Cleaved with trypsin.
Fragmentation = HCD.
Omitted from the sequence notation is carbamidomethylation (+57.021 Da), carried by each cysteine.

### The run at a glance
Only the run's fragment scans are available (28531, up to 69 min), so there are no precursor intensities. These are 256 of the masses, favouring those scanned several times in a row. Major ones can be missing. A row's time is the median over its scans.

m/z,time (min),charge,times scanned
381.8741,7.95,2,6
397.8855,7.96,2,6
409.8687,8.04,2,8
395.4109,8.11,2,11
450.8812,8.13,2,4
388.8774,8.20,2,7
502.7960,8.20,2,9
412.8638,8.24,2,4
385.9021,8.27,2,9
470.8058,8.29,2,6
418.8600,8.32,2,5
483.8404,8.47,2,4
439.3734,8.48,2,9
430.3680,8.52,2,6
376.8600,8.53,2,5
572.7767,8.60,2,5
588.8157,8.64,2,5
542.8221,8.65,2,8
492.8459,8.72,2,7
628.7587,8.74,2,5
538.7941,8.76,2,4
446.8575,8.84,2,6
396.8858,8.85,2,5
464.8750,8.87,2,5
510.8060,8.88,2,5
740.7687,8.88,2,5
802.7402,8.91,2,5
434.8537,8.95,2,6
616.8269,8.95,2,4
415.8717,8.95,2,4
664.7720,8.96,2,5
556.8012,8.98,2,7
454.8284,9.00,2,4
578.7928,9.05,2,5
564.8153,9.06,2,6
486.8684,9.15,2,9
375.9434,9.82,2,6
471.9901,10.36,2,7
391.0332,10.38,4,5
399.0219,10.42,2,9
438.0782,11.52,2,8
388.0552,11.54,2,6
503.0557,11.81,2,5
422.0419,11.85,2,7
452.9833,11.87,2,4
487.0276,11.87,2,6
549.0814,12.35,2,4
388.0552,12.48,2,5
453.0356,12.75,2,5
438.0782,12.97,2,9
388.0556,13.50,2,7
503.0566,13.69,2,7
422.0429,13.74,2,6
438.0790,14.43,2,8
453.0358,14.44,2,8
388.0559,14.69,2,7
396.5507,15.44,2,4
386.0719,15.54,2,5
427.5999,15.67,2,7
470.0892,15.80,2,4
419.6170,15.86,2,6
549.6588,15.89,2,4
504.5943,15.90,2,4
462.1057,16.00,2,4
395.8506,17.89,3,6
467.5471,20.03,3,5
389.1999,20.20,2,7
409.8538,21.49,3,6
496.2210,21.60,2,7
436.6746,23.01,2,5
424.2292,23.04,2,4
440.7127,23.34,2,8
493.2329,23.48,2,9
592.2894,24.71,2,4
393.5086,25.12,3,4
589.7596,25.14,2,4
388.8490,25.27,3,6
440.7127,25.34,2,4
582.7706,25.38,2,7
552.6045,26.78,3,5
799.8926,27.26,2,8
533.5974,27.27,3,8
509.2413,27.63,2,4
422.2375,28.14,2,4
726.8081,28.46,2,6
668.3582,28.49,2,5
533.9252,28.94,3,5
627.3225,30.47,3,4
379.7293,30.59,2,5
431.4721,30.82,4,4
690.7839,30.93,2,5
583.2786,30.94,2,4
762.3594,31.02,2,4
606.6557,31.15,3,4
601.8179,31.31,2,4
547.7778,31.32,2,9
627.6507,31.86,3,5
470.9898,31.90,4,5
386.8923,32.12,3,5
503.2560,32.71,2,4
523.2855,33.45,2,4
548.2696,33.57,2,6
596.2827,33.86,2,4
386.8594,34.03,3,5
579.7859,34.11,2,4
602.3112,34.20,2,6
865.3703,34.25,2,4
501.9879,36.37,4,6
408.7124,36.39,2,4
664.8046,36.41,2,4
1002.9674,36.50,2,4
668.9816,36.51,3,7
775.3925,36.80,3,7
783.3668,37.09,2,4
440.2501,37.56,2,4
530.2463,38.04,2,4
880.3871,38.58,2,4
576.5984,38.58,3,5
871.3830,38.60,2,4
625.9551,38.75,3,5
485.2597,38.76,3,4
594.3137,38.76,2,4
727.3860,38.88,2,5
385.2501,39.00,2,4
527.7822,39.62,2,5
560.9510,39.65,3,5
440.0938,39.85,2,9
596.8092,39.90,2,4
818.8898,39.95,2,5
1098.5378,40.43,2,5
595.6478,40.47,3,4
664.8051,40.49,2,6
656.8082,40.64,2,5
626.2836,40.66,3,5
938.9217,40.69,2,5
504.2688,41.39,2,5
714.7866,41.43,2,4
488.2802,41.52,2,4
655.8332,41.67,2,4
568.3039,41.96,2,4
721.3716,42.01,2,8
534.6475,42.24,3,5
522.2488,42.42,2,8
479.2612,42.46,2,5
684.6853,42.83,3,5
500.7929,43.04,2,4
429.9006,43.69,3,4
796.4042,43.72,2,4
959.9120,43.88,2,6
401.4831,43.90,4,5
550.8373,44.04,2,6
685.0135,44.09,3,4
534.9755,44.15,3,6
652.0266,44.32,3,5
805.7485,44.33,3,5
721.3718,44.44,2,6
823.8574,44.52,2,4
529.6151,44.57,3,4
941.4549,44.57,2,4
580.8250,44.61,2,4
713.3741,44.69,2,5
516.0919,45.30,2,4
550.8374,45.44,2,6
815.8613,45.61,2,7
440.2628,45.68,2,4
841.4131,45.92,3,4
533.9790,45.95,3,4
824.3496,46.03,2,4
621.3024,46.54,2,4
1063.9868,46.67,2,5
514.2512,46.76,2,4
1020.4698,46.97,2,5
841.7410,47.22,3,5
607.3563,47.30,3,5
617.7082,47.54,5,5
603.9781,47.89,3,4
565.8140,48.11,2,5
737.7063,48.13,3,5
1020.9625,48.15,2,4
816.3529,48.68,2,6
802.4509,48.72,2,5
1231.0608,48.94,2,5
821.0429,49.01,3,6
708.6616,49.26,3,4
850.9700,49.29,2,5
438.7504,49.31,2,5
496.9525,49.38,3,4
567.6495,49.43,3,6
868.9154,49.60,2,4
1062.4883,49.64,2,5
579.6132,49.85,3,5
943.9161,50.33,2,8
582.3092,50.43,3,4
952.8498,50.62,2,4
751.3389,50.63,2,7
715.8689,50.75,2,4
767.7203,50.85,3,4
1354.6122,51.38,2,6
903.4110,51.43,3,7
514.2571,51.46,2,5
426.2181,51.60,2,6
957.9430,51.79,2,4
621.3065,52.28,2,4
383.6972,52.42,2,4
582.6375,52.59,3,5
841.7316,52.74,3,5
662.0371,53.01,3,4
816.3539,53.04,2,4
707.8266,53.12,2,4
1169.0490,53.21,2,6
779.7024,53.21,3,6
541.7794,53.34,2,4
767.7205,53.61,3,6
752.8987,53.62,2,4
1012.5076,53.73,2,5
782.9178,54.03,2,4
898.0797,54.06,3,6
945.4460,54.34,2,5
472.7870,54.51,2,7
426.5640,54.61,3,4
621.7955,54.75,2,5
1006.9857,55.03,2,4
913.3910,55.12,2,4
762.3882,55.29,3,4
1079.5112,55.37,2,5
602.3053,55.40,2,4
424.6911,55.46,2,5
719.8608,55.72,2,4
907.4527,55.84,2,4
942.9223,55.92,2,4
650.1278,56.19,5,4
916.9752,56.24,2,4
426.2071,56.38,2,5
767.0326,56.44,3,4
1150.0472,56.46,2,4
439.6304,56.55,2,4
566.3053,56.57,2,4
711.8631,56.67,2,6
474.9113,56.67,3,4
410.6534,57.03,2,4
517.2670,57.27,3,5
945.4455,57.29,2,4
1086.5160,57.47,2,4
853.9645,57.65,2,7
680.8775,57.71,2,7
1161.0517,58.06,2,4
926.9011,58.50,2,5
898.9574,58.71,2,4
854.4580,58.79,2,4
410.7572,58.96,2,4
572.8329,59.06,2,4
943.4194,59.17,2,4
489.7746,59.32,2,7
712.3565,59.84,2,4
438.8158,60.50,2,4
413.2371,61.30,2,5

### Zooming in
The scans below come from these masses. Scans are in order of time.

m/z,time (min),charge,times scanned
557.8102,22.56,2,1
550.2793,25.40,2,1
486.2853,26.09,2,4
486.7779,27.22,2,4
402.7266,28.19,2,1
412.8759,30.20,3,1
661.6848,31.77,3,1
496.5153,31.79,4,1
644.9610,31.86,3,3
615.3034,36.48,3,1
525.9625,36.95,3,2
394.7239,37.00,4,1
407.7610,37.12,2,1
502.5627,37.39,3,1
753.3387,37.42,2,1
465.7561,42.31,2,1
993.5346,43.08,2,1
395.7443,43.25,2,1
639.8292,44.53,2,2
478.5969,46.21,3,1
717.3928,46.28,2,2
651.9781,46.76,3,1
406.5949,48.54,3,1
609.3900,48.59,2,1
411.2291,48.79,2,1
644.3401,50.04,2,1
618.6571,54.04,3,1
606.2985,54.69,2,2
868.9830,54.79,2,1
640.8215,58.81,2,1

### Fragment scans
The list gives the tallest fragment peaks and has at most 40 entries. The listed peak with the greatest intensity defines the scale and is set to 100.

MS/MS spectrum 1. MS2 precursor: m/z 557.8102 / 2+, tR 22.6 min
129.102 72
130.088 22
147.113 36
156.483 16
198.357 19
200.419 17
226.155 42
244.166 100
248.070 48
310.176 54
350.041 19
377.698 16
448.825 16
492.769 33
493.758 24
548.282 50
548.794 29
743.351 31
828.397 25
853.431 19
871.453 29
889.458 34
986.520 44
Call: KPTESAKEPK
Chance of being right: 0.75
Competing matches: none in contention
Peak identities:
y1 147.113
y2 244.166
y8 889.458
y9 986.520
y9^2+ 493.758
b2 226.155
b8 871.453
y1-H2O 129.102
y1-NH3 130.088
b3-NH3 310.176
b8-H2O 853.431
prec-H2O^2+ 548.794

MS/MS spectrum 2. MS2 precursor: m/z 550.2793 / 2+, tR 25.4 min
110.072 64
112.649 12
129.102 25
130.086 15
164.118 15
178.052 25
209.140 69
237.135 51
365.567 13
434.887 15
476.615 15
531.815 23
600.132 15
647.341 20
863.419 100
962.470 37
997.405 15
Call: HVTDVTNASR
Chance of being right: 0.60
Competing matches: none in contention
Peak identities:
y6 647.341
y8 863.419
b2 237.135
a2 209.140
H immonium 110.072

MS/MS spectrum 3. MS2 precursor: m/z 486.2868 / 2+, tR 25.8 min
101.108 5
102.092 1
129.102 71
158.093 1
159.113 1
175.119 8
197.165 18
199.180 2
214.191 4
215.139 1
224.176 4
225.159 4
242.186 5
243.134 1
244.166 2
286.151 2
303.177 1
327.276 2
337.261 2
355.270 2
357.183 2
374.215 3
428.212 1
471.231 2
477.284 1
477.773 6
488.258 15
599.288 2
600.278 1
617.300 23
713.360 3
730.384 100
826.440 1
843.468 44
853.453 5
Call: KILENAQR
Chance of being right: 0.99
Competing matches: none in contention
Peak identities:
y1 175.119
y2 303.177
y3 374.215
y4 488.258
y5 617.300
y6 730.384
y7 843.468
b2 242.186
b3 355.270
y1-NH3 158.093
y2-NH3 286.151
y4-NH3 471.231
y5-H2O 599.288
y5-NH3 600.278
y6-NH3 713.360
y7-NH3 826.440
b2-H2O 224.176
b2-NH3 225.159
b3-H2O 337.261
a1 101.108
a2 214.191
a3 327.276
prec-H2O^2+ 477.284
prec-NH3^2+ 477.773
int LE-CO 215.139
int LE 243.134
int LENA 428.212

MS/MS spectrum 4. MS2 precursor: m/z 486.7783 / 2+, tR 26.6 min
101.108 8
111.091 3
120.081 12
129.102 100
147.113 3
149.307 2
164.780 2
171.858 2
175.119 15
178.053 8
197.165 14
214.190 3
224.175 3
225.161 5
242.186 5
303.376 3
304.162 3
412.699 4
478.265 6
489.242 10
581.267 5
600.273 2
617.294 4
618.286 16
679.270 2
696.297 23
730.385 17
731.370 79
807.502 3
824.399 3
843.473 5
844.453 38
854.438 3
Against scan 3, this peptide measures about 0.98 Da heavier. Shared peaks include that scan's b2 and y1. Moved by the same mass: that scan's y2 to 304.162, y4 to 489.242, y5 to 618.286, y6 to 731.370, y7 to 844.453.
Call: KILENAQ[Deamidated]R
Chance of being right: 0.95
Competing matches: KILEN[Deamidated]AQR 0.05
Localization is not certain.
Peak identities, taking the likeliest candidate:
y1 175.119
y2 304.162
y4 489.242
y5 618.286
y6 731.370
y7 844.453
b2 242.186
y5-H2O 600.273
b2-H2O 224.175
b2-NH3 225.161
a1 101.108
a2 214.190
prec-NH3^2+ 478.265

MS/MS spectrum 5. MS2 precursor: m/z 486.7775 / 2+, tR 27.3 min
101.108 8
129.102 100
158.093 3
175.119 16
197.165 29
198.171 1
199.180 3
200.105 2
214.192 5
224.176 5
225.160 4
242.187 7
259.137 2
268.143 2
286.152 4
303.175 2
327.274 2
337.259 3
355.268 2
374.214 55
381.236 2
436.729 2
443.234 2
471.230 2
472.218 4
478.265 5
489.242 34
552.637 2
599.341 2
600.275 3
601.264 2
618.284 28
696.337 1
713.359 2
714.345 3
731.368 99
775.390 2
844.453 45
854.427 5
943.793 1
Same precursor as scan 4. A modification may sit on another residue here, which would move the fragments between the two sites. The peaks in common include that scan's b2, y1, y4, y5, y6 and y7.
Call: KILEN[Deamidated]AQR
Chance of being right: 0.99
Competing matches: none in contention
Peak identities:
y1 175.119
y2 303.175
y3 374.214
y4 489.242
y5 618.284
y6 731.368
y7 844.453
b2 242.187
b3 355.268
b5 599.341
y1-NH3 158.093
y2-NH3 286.152
y4-H2O 471.230
y4-NH3 472.218
y5-H2O 600.275
y5-NH3 601.264
y6-H2O 713.359
y6-NH3 714.345
b2-H2O 224.176
b2-NH3 225.160
b3-H2O 337.259
a1 101.108
a2 214.192
a3 327.274
prec-NH3^2+ 478.265
int AQ 200.105

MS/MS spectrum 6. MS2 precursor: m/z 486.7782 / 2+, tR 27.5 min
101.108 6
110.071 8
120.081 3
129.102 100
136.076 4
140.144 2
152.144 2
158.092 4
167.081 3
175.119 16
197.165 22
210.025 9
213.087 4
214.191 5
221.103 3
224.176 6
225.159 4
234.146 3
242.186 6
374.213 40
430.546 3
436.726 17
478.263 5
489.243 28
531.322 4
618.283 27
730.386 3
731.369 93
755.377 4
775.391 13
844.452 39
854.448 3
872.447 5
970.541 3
The same precursor as scan 4. A modification may sit on another residue here, which would move the fragments between the two sites. Shared peaks include that scan's b2, y1, y4, y5, y6 and y7.
Call: KILEN[Deamidated]AQR
Chance of being right: 0.95
Competing matches: none in contention
Peak identities:
y1 175.119
y3 374.213
y4 489.243
y5 618.283
y6 731.369
y7 844.452
b2 242.186
y1-NH3 158.092
b2-H2O 224.176
b2-NH3 225.159
b4-NH3^2+ 234.146
a1 101.108
a2 214.191
prec-NH3^2+ 478.263

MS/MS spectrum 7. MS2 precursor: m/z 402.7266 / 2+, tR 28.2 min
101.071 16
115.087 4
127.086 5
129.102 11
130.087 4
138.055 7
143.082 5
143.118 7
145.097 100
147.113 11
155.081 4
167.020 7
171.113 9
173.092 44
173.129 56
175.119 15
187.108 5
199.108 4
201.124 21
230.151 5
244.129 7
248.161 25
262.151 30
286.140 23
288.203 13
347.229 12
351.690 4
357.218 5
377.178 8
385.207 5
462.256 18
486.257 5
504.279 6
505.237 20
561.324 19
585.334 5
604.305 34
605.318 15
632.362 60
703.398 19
Call: TAAVDVTK
Chance of being right: 0.99
Competing matches: none in contention
Peak identities:
y1 147.113
y2 248.161
y3 347.229
y4 462.256
y5 561.324
y6 632.362
y7 703.398
b2 173.092
b3 244.129
y1-H2O 129.102
y1-NH3 130.087
y2-H2O 230.151
b2-H2O 155.081
a2 145.097
int AA-CO 115.087
int AA 143.082
int AV-CO 143.118
int AV 171.113
int VT-CO 173.129
int VT 201.124
int AVD 286.140
int AVDV 385.207

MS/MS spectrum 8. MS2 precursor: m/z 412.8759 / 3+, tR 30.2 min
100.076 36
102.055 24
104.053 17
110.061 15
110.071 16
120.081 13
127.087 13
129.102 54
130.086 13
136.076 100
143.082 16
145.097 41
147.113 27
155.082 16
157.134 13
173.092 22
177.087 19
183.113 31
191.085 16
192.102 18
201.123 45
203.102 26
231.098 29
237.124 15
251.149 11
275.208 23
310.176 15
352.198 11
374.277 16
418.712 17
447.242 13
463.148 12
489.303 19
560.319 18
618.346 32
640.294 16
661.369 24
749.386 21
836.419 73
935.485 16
Call: ATEVSMEDVKK
Chance of being right: 0.99
Competing matches: none in contention
Peak identities:
y1 147.113
y2 275.208
y3 374.277
y4 489.303
y5 618.346
y6 749.386
y7 836.419
y7^2+ 418.712
y8 935.485
b2 173.092
y1-H2O 129.102
y1-NH3 130.086
b2-H2O 155.082
a2 145.097
int SMED 463.148
E immonium 102.055
M immonium 104.053

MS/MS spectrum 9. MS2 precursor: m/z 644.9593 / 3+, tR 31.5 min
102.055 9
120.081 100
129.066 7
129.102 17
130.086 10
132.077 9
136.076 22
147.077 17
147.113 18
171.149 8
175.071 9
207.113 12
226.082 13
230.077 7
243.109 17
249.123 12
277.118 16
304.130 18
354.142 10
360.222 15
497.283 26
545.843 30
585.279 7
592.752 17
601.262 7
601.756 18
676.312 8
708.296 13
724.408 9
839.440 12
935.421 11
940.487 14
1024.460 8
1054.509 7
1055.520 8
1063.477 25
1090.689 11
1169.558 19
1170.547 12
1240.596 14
Call: SSFENQANN[Deamidated]TDNIHNVK
Chance of being right: 0.90
Competing matches: SSFENQAN[Deamidated]NTDNIHNVK 0.10
Localization is not certain.
Peak identities, taking the likeliest candidate:
y1 147.113
y3 360.222
y4 497.283
y6 724.408
y7 839.440
y8 940.487
y9 1055.520
y10 1169.558
y10^2+ 585.279
y11 1240.596
b2 175.071
y1-H2O 129.102
y1-NH3 130.086
y12-NH3^2+ 676.312
b3-H2O 304.130
a2 147.077
int NN[Deamidated] 230.077
int NQ 243.109
int FE-CO 249.123
int FE 277.118
E immonium 102.055
F immonium 120.081

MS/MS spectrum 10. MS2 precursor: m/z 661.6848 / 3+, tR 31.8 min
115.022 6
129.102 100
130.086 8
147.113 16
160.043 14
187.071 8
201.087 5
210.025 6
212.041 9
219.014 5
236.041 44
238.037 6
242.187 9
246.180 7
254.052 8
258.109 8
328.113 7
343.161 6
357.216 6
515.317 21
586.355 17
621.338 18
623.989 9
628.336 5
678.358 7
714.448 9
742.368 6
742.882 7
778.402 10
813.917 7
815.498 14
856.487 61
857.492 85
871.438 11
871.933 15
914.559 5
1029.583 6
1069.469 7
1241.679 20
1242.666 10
Call: LKDAAENPDDVTKAPTAVK
Chance of being right: 0.99
Competing matches: none in contention
Peak identities:
y1 147.113
y2 246.180
y5 515.317
y6 586.355
y7 714.448
y8 815.498
y9 914.559
y10 1029.583
y12 1241.679
y12^2+ 621.338
y13^2+ 678.358
y14^2+ 742.882
y15^2+ 778.402
y16^2+ 813.917
y17^2+ 871.438
y18^3+ 623.989
b2 242.187
b3 357.216
b6 628.336
b7 742.368
b10 1069.469
y1-H2O 129.102
y1-NH3 130.086
int DAA 258.109
int PDD 328.113
y17^2+ 13C 871.933

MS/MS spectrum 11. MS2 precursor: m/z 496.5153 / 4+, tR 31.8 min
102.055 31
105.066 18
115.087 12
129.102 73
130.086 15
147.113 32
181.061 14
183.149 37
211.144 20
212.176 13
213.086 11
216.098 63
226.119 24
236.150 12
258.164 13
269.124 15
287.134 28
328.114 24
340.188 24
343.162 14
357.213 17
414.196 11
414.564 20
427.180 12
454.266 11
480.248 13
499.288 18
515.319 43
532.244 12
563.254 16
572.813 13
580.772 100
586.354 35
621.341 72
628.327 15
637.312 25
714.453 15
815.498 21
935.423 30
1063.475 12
The same neutral mass as scan 10, in a different charge state and at about the same time. Shared peaks include that scan's b3, b6, y1, y5, y6, y7, y8 and y12^2+.
Call: LKDAAENPDDVTKAPTAVK
Chance of being right: 0.99
Competing matches: none in contention
Peak identities:
y1 147.113
y5 515.319
y5^2+ 258.164
y6 586.354
y7 714.453
y8 815.498
y11^2+ 572.813
y12^2+ 621.341
y12^3+ 414.564
b3 357.213
b5 499.288
b6 628.327
y1-H2O 129.102
y1-NH3 130.086
b3-NH3 340.188
int PDD 328.114
int PDDV 427.180
E immonium 102.055

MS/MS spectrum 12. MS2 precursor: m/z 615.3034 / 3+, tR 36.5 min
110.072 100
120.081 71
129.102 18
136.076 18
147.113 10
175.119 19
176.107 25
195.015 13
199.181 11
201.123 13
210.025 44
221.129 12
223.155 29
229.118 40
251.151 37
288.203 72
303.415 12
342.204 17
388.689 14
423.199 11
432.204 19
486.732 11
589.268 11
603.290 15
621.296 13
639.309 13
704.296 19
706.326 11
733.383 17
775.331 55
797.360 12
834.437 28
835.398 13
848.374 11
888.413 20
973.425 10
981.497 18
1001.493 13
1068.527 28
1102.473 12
Call: HLADTTHSFTTSAADLR
Chance of being right: 0.99
Competing matches: none in contention
Peak identities:
y1 175.119
y2 288.203
y7 733.383
y8 834.437
y9 981.497
y10 1068.527
y11^2+ 603.290
b2 251.151
b6 639.309
b7^2+ 388.689
b8^2+ 432.204
b16^2+ 835.398
b6-H2O 621.296
b8-H2O^2+ 423.199
a2 223.155
int DL-CO 201.123
int DL 229.118
H immonium 110.072
F immonium 120.081

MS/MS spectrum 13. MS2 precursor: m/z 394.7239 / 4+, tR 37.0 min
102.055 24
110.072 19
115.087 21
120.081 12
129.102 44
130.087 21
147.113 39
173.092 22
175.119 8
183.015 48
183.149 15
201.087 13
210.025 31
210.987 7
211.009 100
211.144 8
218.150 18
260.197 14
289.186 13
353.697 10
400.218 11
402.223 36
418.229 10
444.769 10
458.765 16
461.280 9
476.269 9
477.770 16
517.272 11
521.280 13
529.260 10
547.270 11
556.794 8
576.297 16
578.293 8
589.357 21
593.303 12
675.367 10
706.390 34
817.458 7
Call: KPTEHLPILEEAAK
Chance of being right: 0.99
Competing matches: none in contention
Peak identities:
y1 147.113
y2 218.150
y3 289.186
y4 418.229
y5 547.270
b5 593.303
b6 706.390
b6^2+ 353.697
b7^2+ 402.223
b8^2+ 458.765
y1-H2O 129.102
y1-NH3 130.087
y4-H2O 400.218
y5-H2O 529.260
int PTEHL 578.293
E immonium 102.055
H immonium 110.072

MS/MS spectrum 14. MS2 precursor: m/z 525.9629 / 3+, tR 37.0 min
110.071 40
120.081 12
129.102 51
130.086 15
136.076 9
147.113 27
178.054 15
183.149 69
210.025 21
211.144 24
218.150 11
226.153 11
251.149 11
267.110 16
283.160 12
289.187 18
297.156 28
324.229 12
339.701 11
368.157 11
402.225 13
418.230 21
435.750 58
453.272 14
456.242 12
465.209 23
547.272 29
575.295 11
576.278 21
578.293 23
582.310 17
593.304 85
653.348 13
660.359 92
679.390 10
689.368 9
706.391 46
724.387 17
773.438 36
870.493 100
The same neutral mass as scan 13, in a different charge state and at about the same time. Recurring here: scan 13's b5, b6, b7^2+, y1, y2, y3, y4 and y5.
Call: KPTEHLPILEEAAK
Chance of being right: 0.99
Competing matches: none in contention
Peak identities:
y1 147.113
y2 218.150
y3 289.187
y4 418.230
y5 547.272
y6 660.359
y7 773.438
y8 870.493
y8^2+ 435.750
y13^2+ 724.387
b2 226.153
b4 456.242
b5 593.304
b5^2+ 297.156
b6 706.391
b7^2+ 402.225
y1-H2O 129.102
y1-NH3 130.086
b5-H2O 575.295
b5-NH3 576.278
b6-NH3 689.368
int LP-CO 183.149
int LP 211.144
int HL 251.149
int EH 267.110
int LPI 324.229
int TEH 368.157
int PILE 453.272
int PTEH 465.209
int PTEHL 578.293
int PILEE 582.310
int PILEEA 653.348
H immonium 110.071

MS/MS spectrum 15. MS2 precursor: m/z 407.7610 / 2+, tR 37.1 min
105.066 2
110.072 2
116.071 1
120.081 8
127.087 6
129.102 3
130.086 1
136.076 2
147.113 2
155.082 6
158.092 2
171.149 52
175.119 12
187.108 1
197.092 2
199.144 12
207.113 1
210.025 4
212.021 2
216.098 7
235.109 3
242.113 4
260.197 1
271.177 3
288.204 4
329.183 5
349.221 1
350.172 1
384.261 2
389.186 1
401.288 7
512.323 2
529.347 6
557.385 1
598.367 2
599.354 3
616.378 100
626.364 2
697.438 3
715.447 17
Call: VVSQLLR
Chance of being right: 0.98
Competing matches: none in contention
Peak identities:
y1 175.119
y2 288.204
y3 401.288
y4 529.347
y5 616.378
y6 715.447
b2 199.144
y1-NH3 158.092
y2-NH3 271.177
y3-NH3 384.261
y4-NH3 512.323
y5-H2O 598.367
y5-NH3 599.354
y6-H2O 697.438
y6-H2O^2+ 349.221
a2 171.149
int VS 187.108
int SQ 216.098
int SQL 329.183

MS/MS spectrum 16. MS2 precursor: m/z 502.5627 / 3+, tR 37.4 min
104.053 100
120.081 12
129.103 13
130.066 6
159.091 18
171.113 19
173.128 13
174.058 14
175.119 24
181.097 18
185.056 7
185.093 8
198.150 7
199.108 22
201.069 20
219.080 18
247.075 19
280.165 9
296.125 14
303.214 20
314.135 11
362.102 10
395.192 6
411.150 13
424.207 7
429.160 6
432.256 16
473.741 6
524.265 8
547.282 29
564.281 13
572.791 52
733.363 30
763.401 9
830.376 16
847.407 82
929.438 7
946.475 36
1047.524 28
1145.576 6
Call: MDDPTVNWDEKR
Chance of being right: 0.99
Competing matches: none in contention
Peak identities:
y1 175.119
y2 303.214
y3 432.256
y4 547.282
y5 733.363
y6 847.407
y6^2+ 424.207
y7 946.475
y7^2+ 473.741
y8 1047.524
y8^2+ 524.265
y9^2+ 572.791
b2 247.075
b3 362.102
y6-NH3 830.376
y9-NH3^2+ 564.281
a2 219.080
int PT-CO 171.113
int PT-H2O 181.097
int PT 199.108
int DPT-H2O 296.125
int DPT 314.135
int DDPT 429.160
M immonium 104.053
W immonium 159.091

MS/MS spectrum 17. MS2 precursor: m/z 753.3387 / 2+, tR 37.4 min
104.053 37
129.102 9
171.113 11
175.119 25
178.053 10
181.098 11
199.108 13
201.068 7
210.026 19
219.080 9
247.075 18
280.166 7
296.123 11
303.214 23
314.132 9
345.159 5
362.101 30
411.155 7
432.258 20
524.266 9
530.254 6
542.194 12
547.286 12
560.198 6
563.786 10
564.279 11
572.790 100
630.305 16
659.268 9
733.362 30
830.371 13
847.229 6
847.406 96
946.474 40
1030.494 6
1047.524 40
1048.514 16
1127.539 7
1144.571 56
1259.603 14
The same neutral mass as scan 16, at another charge and at about the same time. Recurring here: that scan's y3, y4, y5, y6, y7, y8, y8^2+ and y9^2+.
Call: MDDPTVNWDEKR
Chance of being right: 0.99
Competing matches: none in contention
Peak identities:
y1 175.119
y2 303.214
y3 432.258
y4 547.286
y5 733.362
y6 847.406
y7 946.474
y8 1047.524
y8^2+ 524.266
y9 1144.571
y9^2+ 572.790
y10 1259.603
y10^2+ 630.305
b2 247.075
b3 362.101
b5 560.198
b6 659.268
y4-NH3 530.254
y6-NH3 830.371
y8-NH3 1030.494
y9-NH3 1127.539
y9-H2O^2+ 563.786
y9-NH3^2+ 564.279
b5-H2O 542.194
a2 219.080
int PT-CO 171.113
int PT-H2O 181.098
int PT 199.108
int DPT-H2O 296.123
int DPT 314.132
M immonium 104.053

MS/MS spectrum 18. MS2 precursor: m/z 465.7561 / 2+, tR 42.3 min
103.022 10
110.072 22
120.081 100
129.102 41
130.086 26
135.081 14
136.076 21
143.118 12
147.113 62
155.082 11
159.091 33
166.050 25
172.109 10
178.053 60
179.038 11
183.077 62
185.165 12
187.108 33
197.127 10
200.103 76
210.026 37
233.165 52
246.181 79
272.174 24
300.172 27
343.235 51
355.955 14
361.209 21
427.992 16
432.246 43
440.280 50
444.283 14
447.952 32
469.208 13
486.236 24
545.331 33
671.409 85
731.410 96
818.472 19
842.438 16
Call: AQWLADVK
Chance of being right: 0.99
Competing matches: none in contention
Peak identities:
y1 147.113
y2 246.181
y3 361.209
y4 432.246
y5 545.331
y6 731.410
b2 200.103
y1-H2O 129.102
y1-NH3 130.086
y7-NH3 842.438
b2-NH3 183.077
a2 172.109
int WLAD 486.236
W immonium 159.091
Probable co-eluting peptide: LFGAVTPVK [z=2] - y3 343.235, y4 444.283, y7 671.409, y8 818.472

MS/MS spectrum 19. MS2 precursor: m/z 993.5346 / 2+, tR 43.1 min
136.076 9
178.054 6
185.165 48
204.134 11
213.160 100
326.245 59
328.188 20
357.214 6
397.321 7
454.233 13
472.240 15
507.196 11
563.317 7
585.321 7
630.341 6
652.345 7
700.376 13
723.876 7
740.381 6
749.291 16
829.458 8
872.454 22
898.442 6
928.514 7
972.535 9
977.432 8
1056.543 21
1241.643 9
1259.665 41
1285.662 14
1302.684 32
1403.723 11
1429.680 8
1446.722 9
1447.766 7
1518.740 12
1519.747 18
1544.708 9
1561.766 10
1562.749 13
Call: LVLVDGSPAYVATHTTR[Deamidated]GK
Chance of being right: 0.70
Competing matches: none in contention
Peak identities:
y2 204.134
y5 563.317
y6 700.376
y8 872.454
y12 1302.684
y14^2+ 723.876
y15 1561.766
b2 213.160
b3 326.245
y12-NH3 1285.662
a2 185.165
int LVD 328.188
Y immonium 136.076

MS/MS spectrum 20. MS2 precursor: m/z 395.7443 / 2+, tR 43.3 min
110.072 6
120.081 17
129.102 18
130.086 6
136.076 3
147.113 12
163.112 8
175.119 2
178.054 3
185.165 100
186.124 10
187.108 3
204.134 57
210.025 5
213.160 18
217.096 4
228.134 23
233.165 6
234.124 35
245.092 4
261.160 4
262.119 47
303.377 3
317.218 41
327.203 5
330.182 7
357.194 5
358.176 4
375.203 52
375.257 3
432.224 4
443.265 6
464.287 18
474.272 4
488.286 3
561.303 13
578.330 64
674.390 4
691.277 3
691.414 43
Call: VLNFIGK
Chance of being right: 0.98
Competing matches: none in contention
Peak identities:
y1 147.113
y2 204.134
y3 317.218
y4 464.287
y5 578.330
y6 691.414
b2 213.160
b3 327.203
b4 474.272
y1-H2O 129.102
y1-NH3 130.086
y2-H2O 186.124
y2-NH3 187.108
y5-NH3 561.303
y6-NH3 674.390
a2 185.165
int LN 228.134
int FI-CO 233.165
int NF-CO 234.124
int FI 261.160
int NF 262.119
int LNF 375.203
int NFIG 432.224
int LNFI 488.286
F immonium 120.081

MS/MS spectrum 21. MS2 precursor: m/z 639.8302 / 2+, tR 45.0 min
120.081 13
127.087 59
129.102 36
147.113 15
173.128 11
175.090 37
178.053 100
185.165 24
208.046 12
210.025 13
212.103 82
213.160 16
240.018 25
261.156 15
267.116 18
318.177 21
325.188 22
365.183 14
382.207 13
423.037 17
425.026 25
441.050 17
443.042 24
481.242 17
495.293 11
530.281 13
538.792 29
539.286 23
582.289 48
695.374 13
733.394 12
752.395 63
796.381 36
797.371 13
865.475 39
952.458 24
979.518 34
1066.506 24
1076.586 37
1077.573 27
Call: AMPNLGITYGNK
Chance of being right: 0.99
Competing matches: none in contention
Peak identities:
y1 147.113
y2 261.156
y3 318.177
y4 481.242
y5 582.289
y6 695.374
y7 752.395
y8 865.475
y9 979.518
y10 1076.586
y10^2+ 538.792
y1-H2O 129.102
y10-NH3^2+ 530.281
a2 175.090
int PNL 325.188
int PNLG 382.207
int PNLGI 495.293

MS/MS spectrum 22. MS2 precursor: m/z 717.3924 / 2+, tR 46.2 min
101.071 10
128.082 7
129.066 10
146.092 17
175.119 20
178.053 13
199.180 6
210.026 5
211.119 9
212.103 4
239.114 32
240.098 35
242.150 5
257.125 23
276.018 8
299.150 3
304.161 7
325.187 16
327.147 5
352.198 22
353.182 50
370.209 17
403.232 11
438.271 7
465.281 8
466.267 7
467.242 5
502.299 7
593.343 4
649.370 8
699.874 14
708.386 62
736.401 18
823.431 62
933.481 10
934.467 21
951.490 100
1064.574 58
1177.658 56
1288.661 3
Call: QQLIQSSFVVER
Chance of being right: 0.99
Competing matches: none in contention
Peak identities:
y1 175.119
y2 304.161
y3 403.232
y4 502.299
y5 649.370
y6 736.401
y7 823.431
y8 951.490
y9 1064.574
y10 1177.658
b2 257.125
b3 370.209
y8-H2O 933.481
y8-NH3 934.467
y8-H2O^2+ 467.242
b2-H2O 239.114
b2-NH3 240.098
b3-H2O 352.198
b3-NH3 353.182
b4-H2O 465.281
b4-NH3 466.267
b5-H2O 593.343
a1 101.071
prec-H2O^2+ 708.386
int QL 242.150

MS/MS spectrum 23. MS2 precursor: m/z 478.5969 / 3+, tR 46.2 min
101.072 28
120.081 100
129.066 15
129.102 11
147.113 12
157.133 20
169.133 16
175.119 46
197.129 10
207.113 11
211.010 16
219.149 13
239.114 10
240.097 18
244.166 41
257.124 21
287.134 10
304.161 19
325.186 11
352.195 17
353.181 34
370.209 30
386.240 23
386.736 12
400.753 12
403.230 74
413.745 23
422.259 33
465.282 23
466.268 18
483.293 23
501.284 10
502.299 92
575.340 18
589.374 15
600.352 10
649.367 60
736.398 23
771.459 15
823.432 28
Same neutral mass as scan 22, in a different charge state and at about the same time. Shared peaks include scan 22's b3, y1, y2, y3, y4, y5, y6 and y7.
Call: QQLIQSSFVVER
Chance of being right: 0.99
Competing matches: none in contention
Peak identities:
y1 175.119
y2 304.161
y3 403.230
y4 502.299
y5 649.367
y5^2+ 325.186
y6 736.398
y7 823.432
b2 257.124
b3 370.209
b4 483.293
y2-NH3 287.134
b2-H2O 239.114
b2-NH3 240.097
b3-H2O 352.195
b3-NH3 353.181
b4-H2O 465.282
b4-NH3 466.268
a1 101.072
F immonium 120.081

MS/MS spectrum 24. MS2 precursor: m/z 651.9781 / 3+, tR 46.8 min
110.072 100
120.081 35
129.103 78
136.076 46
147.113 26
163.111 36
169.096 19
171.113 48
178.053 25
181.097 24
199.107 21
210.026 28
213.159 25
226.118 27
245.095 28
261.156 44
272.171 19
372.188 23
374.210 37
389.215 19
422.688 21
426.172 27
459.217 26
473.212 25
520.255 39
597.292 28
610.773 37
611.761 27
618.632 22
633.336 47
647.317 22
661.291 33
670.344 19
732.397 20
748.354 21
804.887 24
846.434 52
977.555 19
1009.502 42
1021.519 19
Call: TPM[Oxidation]ISDFHYNVIMQNK
Chance of being right: 0.99
Competing matches: none in contention
Peak identities:
y1 147.113
y2 261.156
y3 389.215
y4 520.255
y5 633.336
y6 732.397
y7 846.434
y8 1009.502
y10^2+ 647.317
y12^2+ 748.354
y13^2+ 804.887
b2 199.107
b6 661.291
b8^2+ 473.212
b10^2+ 611.761
y1-H2O 129.103
y3-NH3 372.188
b2-H2O 181.097
a2 171.113
int VI 213.159
int PM[Oxidation] 245.095
H immonium 110.072
F immonium 120.081
Y immonium 136.076

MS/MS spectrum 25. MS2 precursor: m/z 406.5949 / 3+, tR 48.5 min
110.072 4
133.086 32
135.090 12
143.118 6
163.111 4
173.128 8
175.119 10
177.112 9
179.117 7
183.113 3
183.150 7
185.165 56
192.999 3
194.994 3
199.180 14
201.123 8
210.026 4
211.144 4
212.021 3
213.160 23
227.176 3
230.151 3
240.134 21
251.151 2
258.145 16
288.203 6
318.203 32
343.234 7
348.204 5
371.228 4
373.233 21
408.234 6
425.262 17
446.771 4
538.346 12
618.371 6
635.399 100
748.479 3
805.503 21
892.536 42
Call: VLISGLPLHIR
Chance of being right: 0.99
Competing matches: none in contention
Peak identities:
y1 175.119
y2 288.203
y3 425.262
y4 538.346
y5 635.399
y5^2+ 318.203
y6 748.479
y7 805.503
y8 892.536
y8^2+ 446.771
b2 213.160
y3-NH3 408.234
y5-NH3 618.371
a2 185.165
int IS-CO 173.128
int IS-H2O 183.113
int LP-CO 183.150
int LI-CO 199.180
int IS 201.123
int LP 211.144
int LI 227.176
int ISG-H2O 240.134
int LH 251.151
int ISG 258.145
int PLH 348.204
int LISG 371.228
H immonium 110.072

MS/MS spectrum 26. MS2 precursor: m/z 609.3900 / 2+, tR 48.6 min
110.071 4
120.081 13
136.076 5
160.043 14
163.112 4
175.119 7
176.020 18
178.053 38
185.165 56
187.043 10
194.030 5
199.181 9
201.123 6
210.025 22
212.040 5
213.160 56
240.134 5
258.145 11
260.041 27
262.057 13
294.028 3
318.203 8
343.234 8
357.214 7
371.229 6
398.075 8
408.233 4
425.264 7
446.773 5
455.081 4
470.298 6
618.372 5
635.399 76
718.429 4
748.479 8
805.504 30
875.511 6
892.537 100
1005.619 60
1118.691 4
Same neutral mass as scan 25, in a different charge state and at about the same time. Recurring here: scan 25's y1, y3, y5, y5^2+, y6, y7, y8 and y8^2+.
Call: VLISGLPLHIR
Chance of being right: 0.99
Competing matches: none in contention
Peak identities:
y1 175.119
y3 425.264
y5 635.399
y5^2+ 318.203
y6 748.479
y7 805.504
y8 892.537
y8^2+ 446.773
y9 1005.619
b2 213.160
b5 470.298
y3-NH3 408.233
y5-NH3 618.372
y8-NH3 875.511
a2 185.165
int IS 201.123
int ISG-H2O 240.134
int ISG 258.145
int LISG 371.229
H immonium 110.071

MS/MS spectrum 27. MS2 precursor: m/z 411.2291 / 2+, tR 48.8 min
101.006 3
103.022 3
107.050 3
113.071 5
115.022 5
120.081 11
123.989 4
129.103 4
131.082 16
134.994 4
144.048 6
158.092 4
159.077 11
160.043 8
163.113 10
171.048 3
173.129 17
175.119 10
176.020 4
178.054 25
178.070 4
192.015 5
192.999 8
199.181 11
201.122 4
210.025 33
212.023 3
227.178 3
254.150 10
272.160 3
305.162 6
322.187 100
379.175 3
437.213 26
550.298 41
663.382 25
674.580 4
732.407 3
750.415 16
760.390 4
Call: ASLLDFR
Chance of being right: 0.99
Competing matches: none in contention
Peak identities:
y1 175.119
y2 322.187
y3 437.213
y4 550.298
y5 663.382
y6 750.415
b2 159.077
b3 272.160
y1-NH3 158.092
y2-NH3 305.162
y6-H2O 732.407
b3-H2O 254.150
a2 131.082
int SL-CO 173.129
int LL-CO 199.181
int SL 201.122
int LL 227.178
F immonium 120.081

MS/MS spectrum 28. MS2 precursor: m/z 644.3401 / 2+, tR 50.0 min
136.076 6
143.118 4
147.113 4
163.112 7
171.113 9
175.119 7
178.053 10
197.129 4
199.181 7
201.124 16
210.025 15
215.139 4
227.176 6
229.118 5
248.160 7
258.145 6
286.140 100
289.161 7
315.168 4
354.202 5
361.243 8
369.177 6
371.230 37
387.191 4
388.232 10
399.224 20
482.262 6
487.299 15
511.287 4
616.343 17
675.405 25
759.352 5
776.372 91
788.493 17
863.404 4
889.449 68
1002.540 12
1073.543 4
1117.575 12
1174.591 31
Call: IGDIICEVVNR
Chance of being right: 0.99
Competing matches: none in contention
Peak identities:
y1 175.119
y2 289.161
y3 388.232
y4 487.299
y5 616.343
y6 776.372
y7 889.449
y8 1002.540
y9 1117.575
y10 1174.591
b2 171.113
b3 286.140
b4 399.224
y6-NH3 759.352
a2 143.118
a3 258.145
a4 371.230
int II-CO 199.181
int DI-CO 201.124
int II 227.176
int DI 229.118

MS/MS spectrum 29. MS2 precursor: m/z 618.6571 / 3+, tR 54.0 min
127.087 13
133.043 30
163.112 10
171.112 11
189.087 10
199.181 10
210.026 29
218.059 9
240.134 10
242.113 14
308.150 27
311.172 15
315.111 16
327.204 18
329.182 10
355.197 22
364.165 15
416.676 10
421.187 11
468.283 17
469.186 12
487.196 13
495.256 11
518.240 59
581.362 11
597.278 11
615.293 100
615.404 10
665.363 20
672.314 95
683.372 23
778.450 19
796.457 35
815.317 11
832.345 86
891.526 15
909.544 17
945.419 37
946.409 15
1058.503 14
Call: LGLSAPSGILLCGPPGCGK
Chance of being right: 0.99
Competing matches: none in contention
Peak identities:
y3 364.165
y4 421.187
y5 518.240
y6 615.293
y6^2+ 308.150
y7 672.314
y8 832.345
y8^2+ 416.676
y10 1058.503
b2 171.112
b8 683.372
b9 796.457
b10 909.544
y8-NH3 815.317
b8-H2O 665.363
b9-H2O 778.450
b10-H2O 891.526
int CG 218.059
int PSG 242.113
int CGP 315.111
int GLSA 329.182
int PSGI 355.197
int PSGIL 468.283
int PPGCG 469.186
int PSGILL 581.362
C(cam) immonium 133.043

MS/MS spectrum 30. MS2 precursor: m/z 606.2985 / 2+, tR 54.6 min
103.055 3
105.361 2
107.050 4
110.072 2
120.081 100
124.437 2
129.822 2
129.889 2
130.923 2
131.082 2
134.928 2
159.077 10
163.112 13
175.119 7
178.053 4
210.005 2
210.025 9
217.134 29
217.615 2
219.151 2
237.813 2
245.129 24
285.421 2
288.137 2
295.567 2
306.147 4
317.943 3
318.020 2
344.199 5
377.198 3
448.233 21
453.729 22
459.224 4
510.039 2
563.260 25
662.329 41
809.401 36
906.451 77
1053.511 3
Call: TGFPFVDAAMR
Chance of being right: 0.99
Competing matches: none in contention
Peak identities:
y1 175.119
y3 377.198
y4 448.233
y5 563.260
y6 662.329
y7 809.401
y8^2+ 453.729
y9 1053.511
b2 159.077
b3 306.147
b3-H2O 288.137
a2 131.082
int FP-CO 217.134
int FP 245.129
int PFV 344.199
int PFVD 459.224
F immonium 120.081

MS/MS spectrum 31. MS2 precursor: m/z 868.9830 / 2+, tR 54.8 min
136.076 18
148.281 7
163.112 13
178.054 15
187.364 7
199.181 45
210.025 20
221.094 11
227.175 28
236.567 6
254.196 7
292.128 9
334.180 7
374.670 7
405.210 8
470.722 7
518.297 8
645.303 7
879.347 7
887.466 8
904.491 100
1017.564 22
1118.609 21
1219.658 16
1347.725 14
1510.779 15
Call: IIYGATTLPNASQFLK
Chance of being right: 0.90
Competing matches: none in contention
Peak identities:
y8 904.491
y9 1017.564
y10 1118.609
y11 1219.658
y13 1347.725
y14 1510.779
b2 227.175
b5 518.297
y8-NH3 887.466
a2 199.181
int YGA 292.128
int IYGA 405.210
Y immonium 136.076

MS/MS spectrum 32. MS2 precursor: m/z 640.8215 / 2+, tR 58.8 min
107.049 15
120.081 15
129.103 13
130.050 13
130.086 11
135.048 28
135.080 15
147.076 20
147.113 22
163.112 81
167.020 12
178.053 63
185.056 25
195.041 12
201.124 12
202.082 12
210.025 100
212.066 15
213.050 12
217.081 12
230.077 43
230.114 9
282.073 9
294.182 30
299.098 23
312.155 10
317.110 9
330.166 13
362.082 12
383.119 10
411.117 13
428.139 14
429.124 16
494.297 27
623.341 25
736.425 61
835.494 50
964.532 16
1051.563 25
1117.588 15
Call: DNSEVLESLFK
Chance of being right: 0.99
Competing matches: none in contention
Peak identities:
y1 147.113
y2 294.182
y4 494.297
y5 623.341
y6 736.425
y7 835.494
y8 964.532
y9 1051.563
b2 230.077
b3 317.110
y1-H2O 129.103
y1-NH3 130.086
b2-H2O 212.066
b2-NH3 213.050
b3-H2O 299.098
b4-H2O 428.139
b4-NH3 429.124
a2 202.082
int SL 201.124
int SE 217.081
int LES-H2O 312.155
int LES 330.166
F immonium 120.081

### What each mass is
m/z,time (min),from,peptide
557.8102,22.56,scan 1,KPTESAKEPK (uncertain)
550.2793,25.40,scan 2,HVTDVTNASR (uncertain)
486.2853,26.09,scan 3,KILENAQR
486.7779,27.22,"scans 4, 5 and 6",KILEN[Deamidated]AQR
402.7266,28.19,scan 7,TAAVDVTK
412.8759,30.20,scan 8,ATEVSMEDVKK
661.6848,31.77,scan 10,LKDAAENPDDVTKAPTAVK
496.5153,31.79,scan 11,LKDAAENPDDVTKAPTAVK
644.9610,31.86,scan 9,SSFENQANN[Deamidated]TDNIHNVK (site uncertain)
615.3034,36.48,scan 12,HLADTTHSFTTSAADLR
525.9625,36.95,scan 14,KPTEHLPILEEAAK
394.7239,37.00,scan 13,KPTEHLPILEEAAK
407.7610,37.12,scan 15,VVSQLLR
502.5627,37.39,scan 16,MDDPTVNWDEKR
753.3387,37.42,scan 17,MDDPTVNWDEKR
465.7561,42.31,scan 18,AQWLADVK
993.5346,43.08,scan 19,LVLVDGSPAYVATHTTR[Deamidated]GK (uncertain)
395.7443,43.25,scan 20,VLNFIGK
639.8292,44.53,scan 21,AMPNLGITYGNK
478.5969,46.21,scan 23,QQLIQSSFVVER
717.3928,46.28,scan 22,QQLIQSSFVVER
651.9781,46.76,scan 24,TPM[Oxidation]ISDFHYNVIMQNK
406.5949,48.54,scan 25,VLISGLPLHIR
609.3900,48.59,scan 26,VLISGLPLHIR
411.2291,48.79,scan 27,ASLLDFR
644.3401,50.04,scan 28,IGDIICEVVNR
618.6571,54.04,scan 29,LGLSAPSGILLCGPPGCGK
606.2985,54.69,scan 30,TGFPFVDAAMR
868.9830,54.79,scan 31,IIYGATTLPNASQFLK
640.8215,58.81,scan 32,DNSEVLESLFK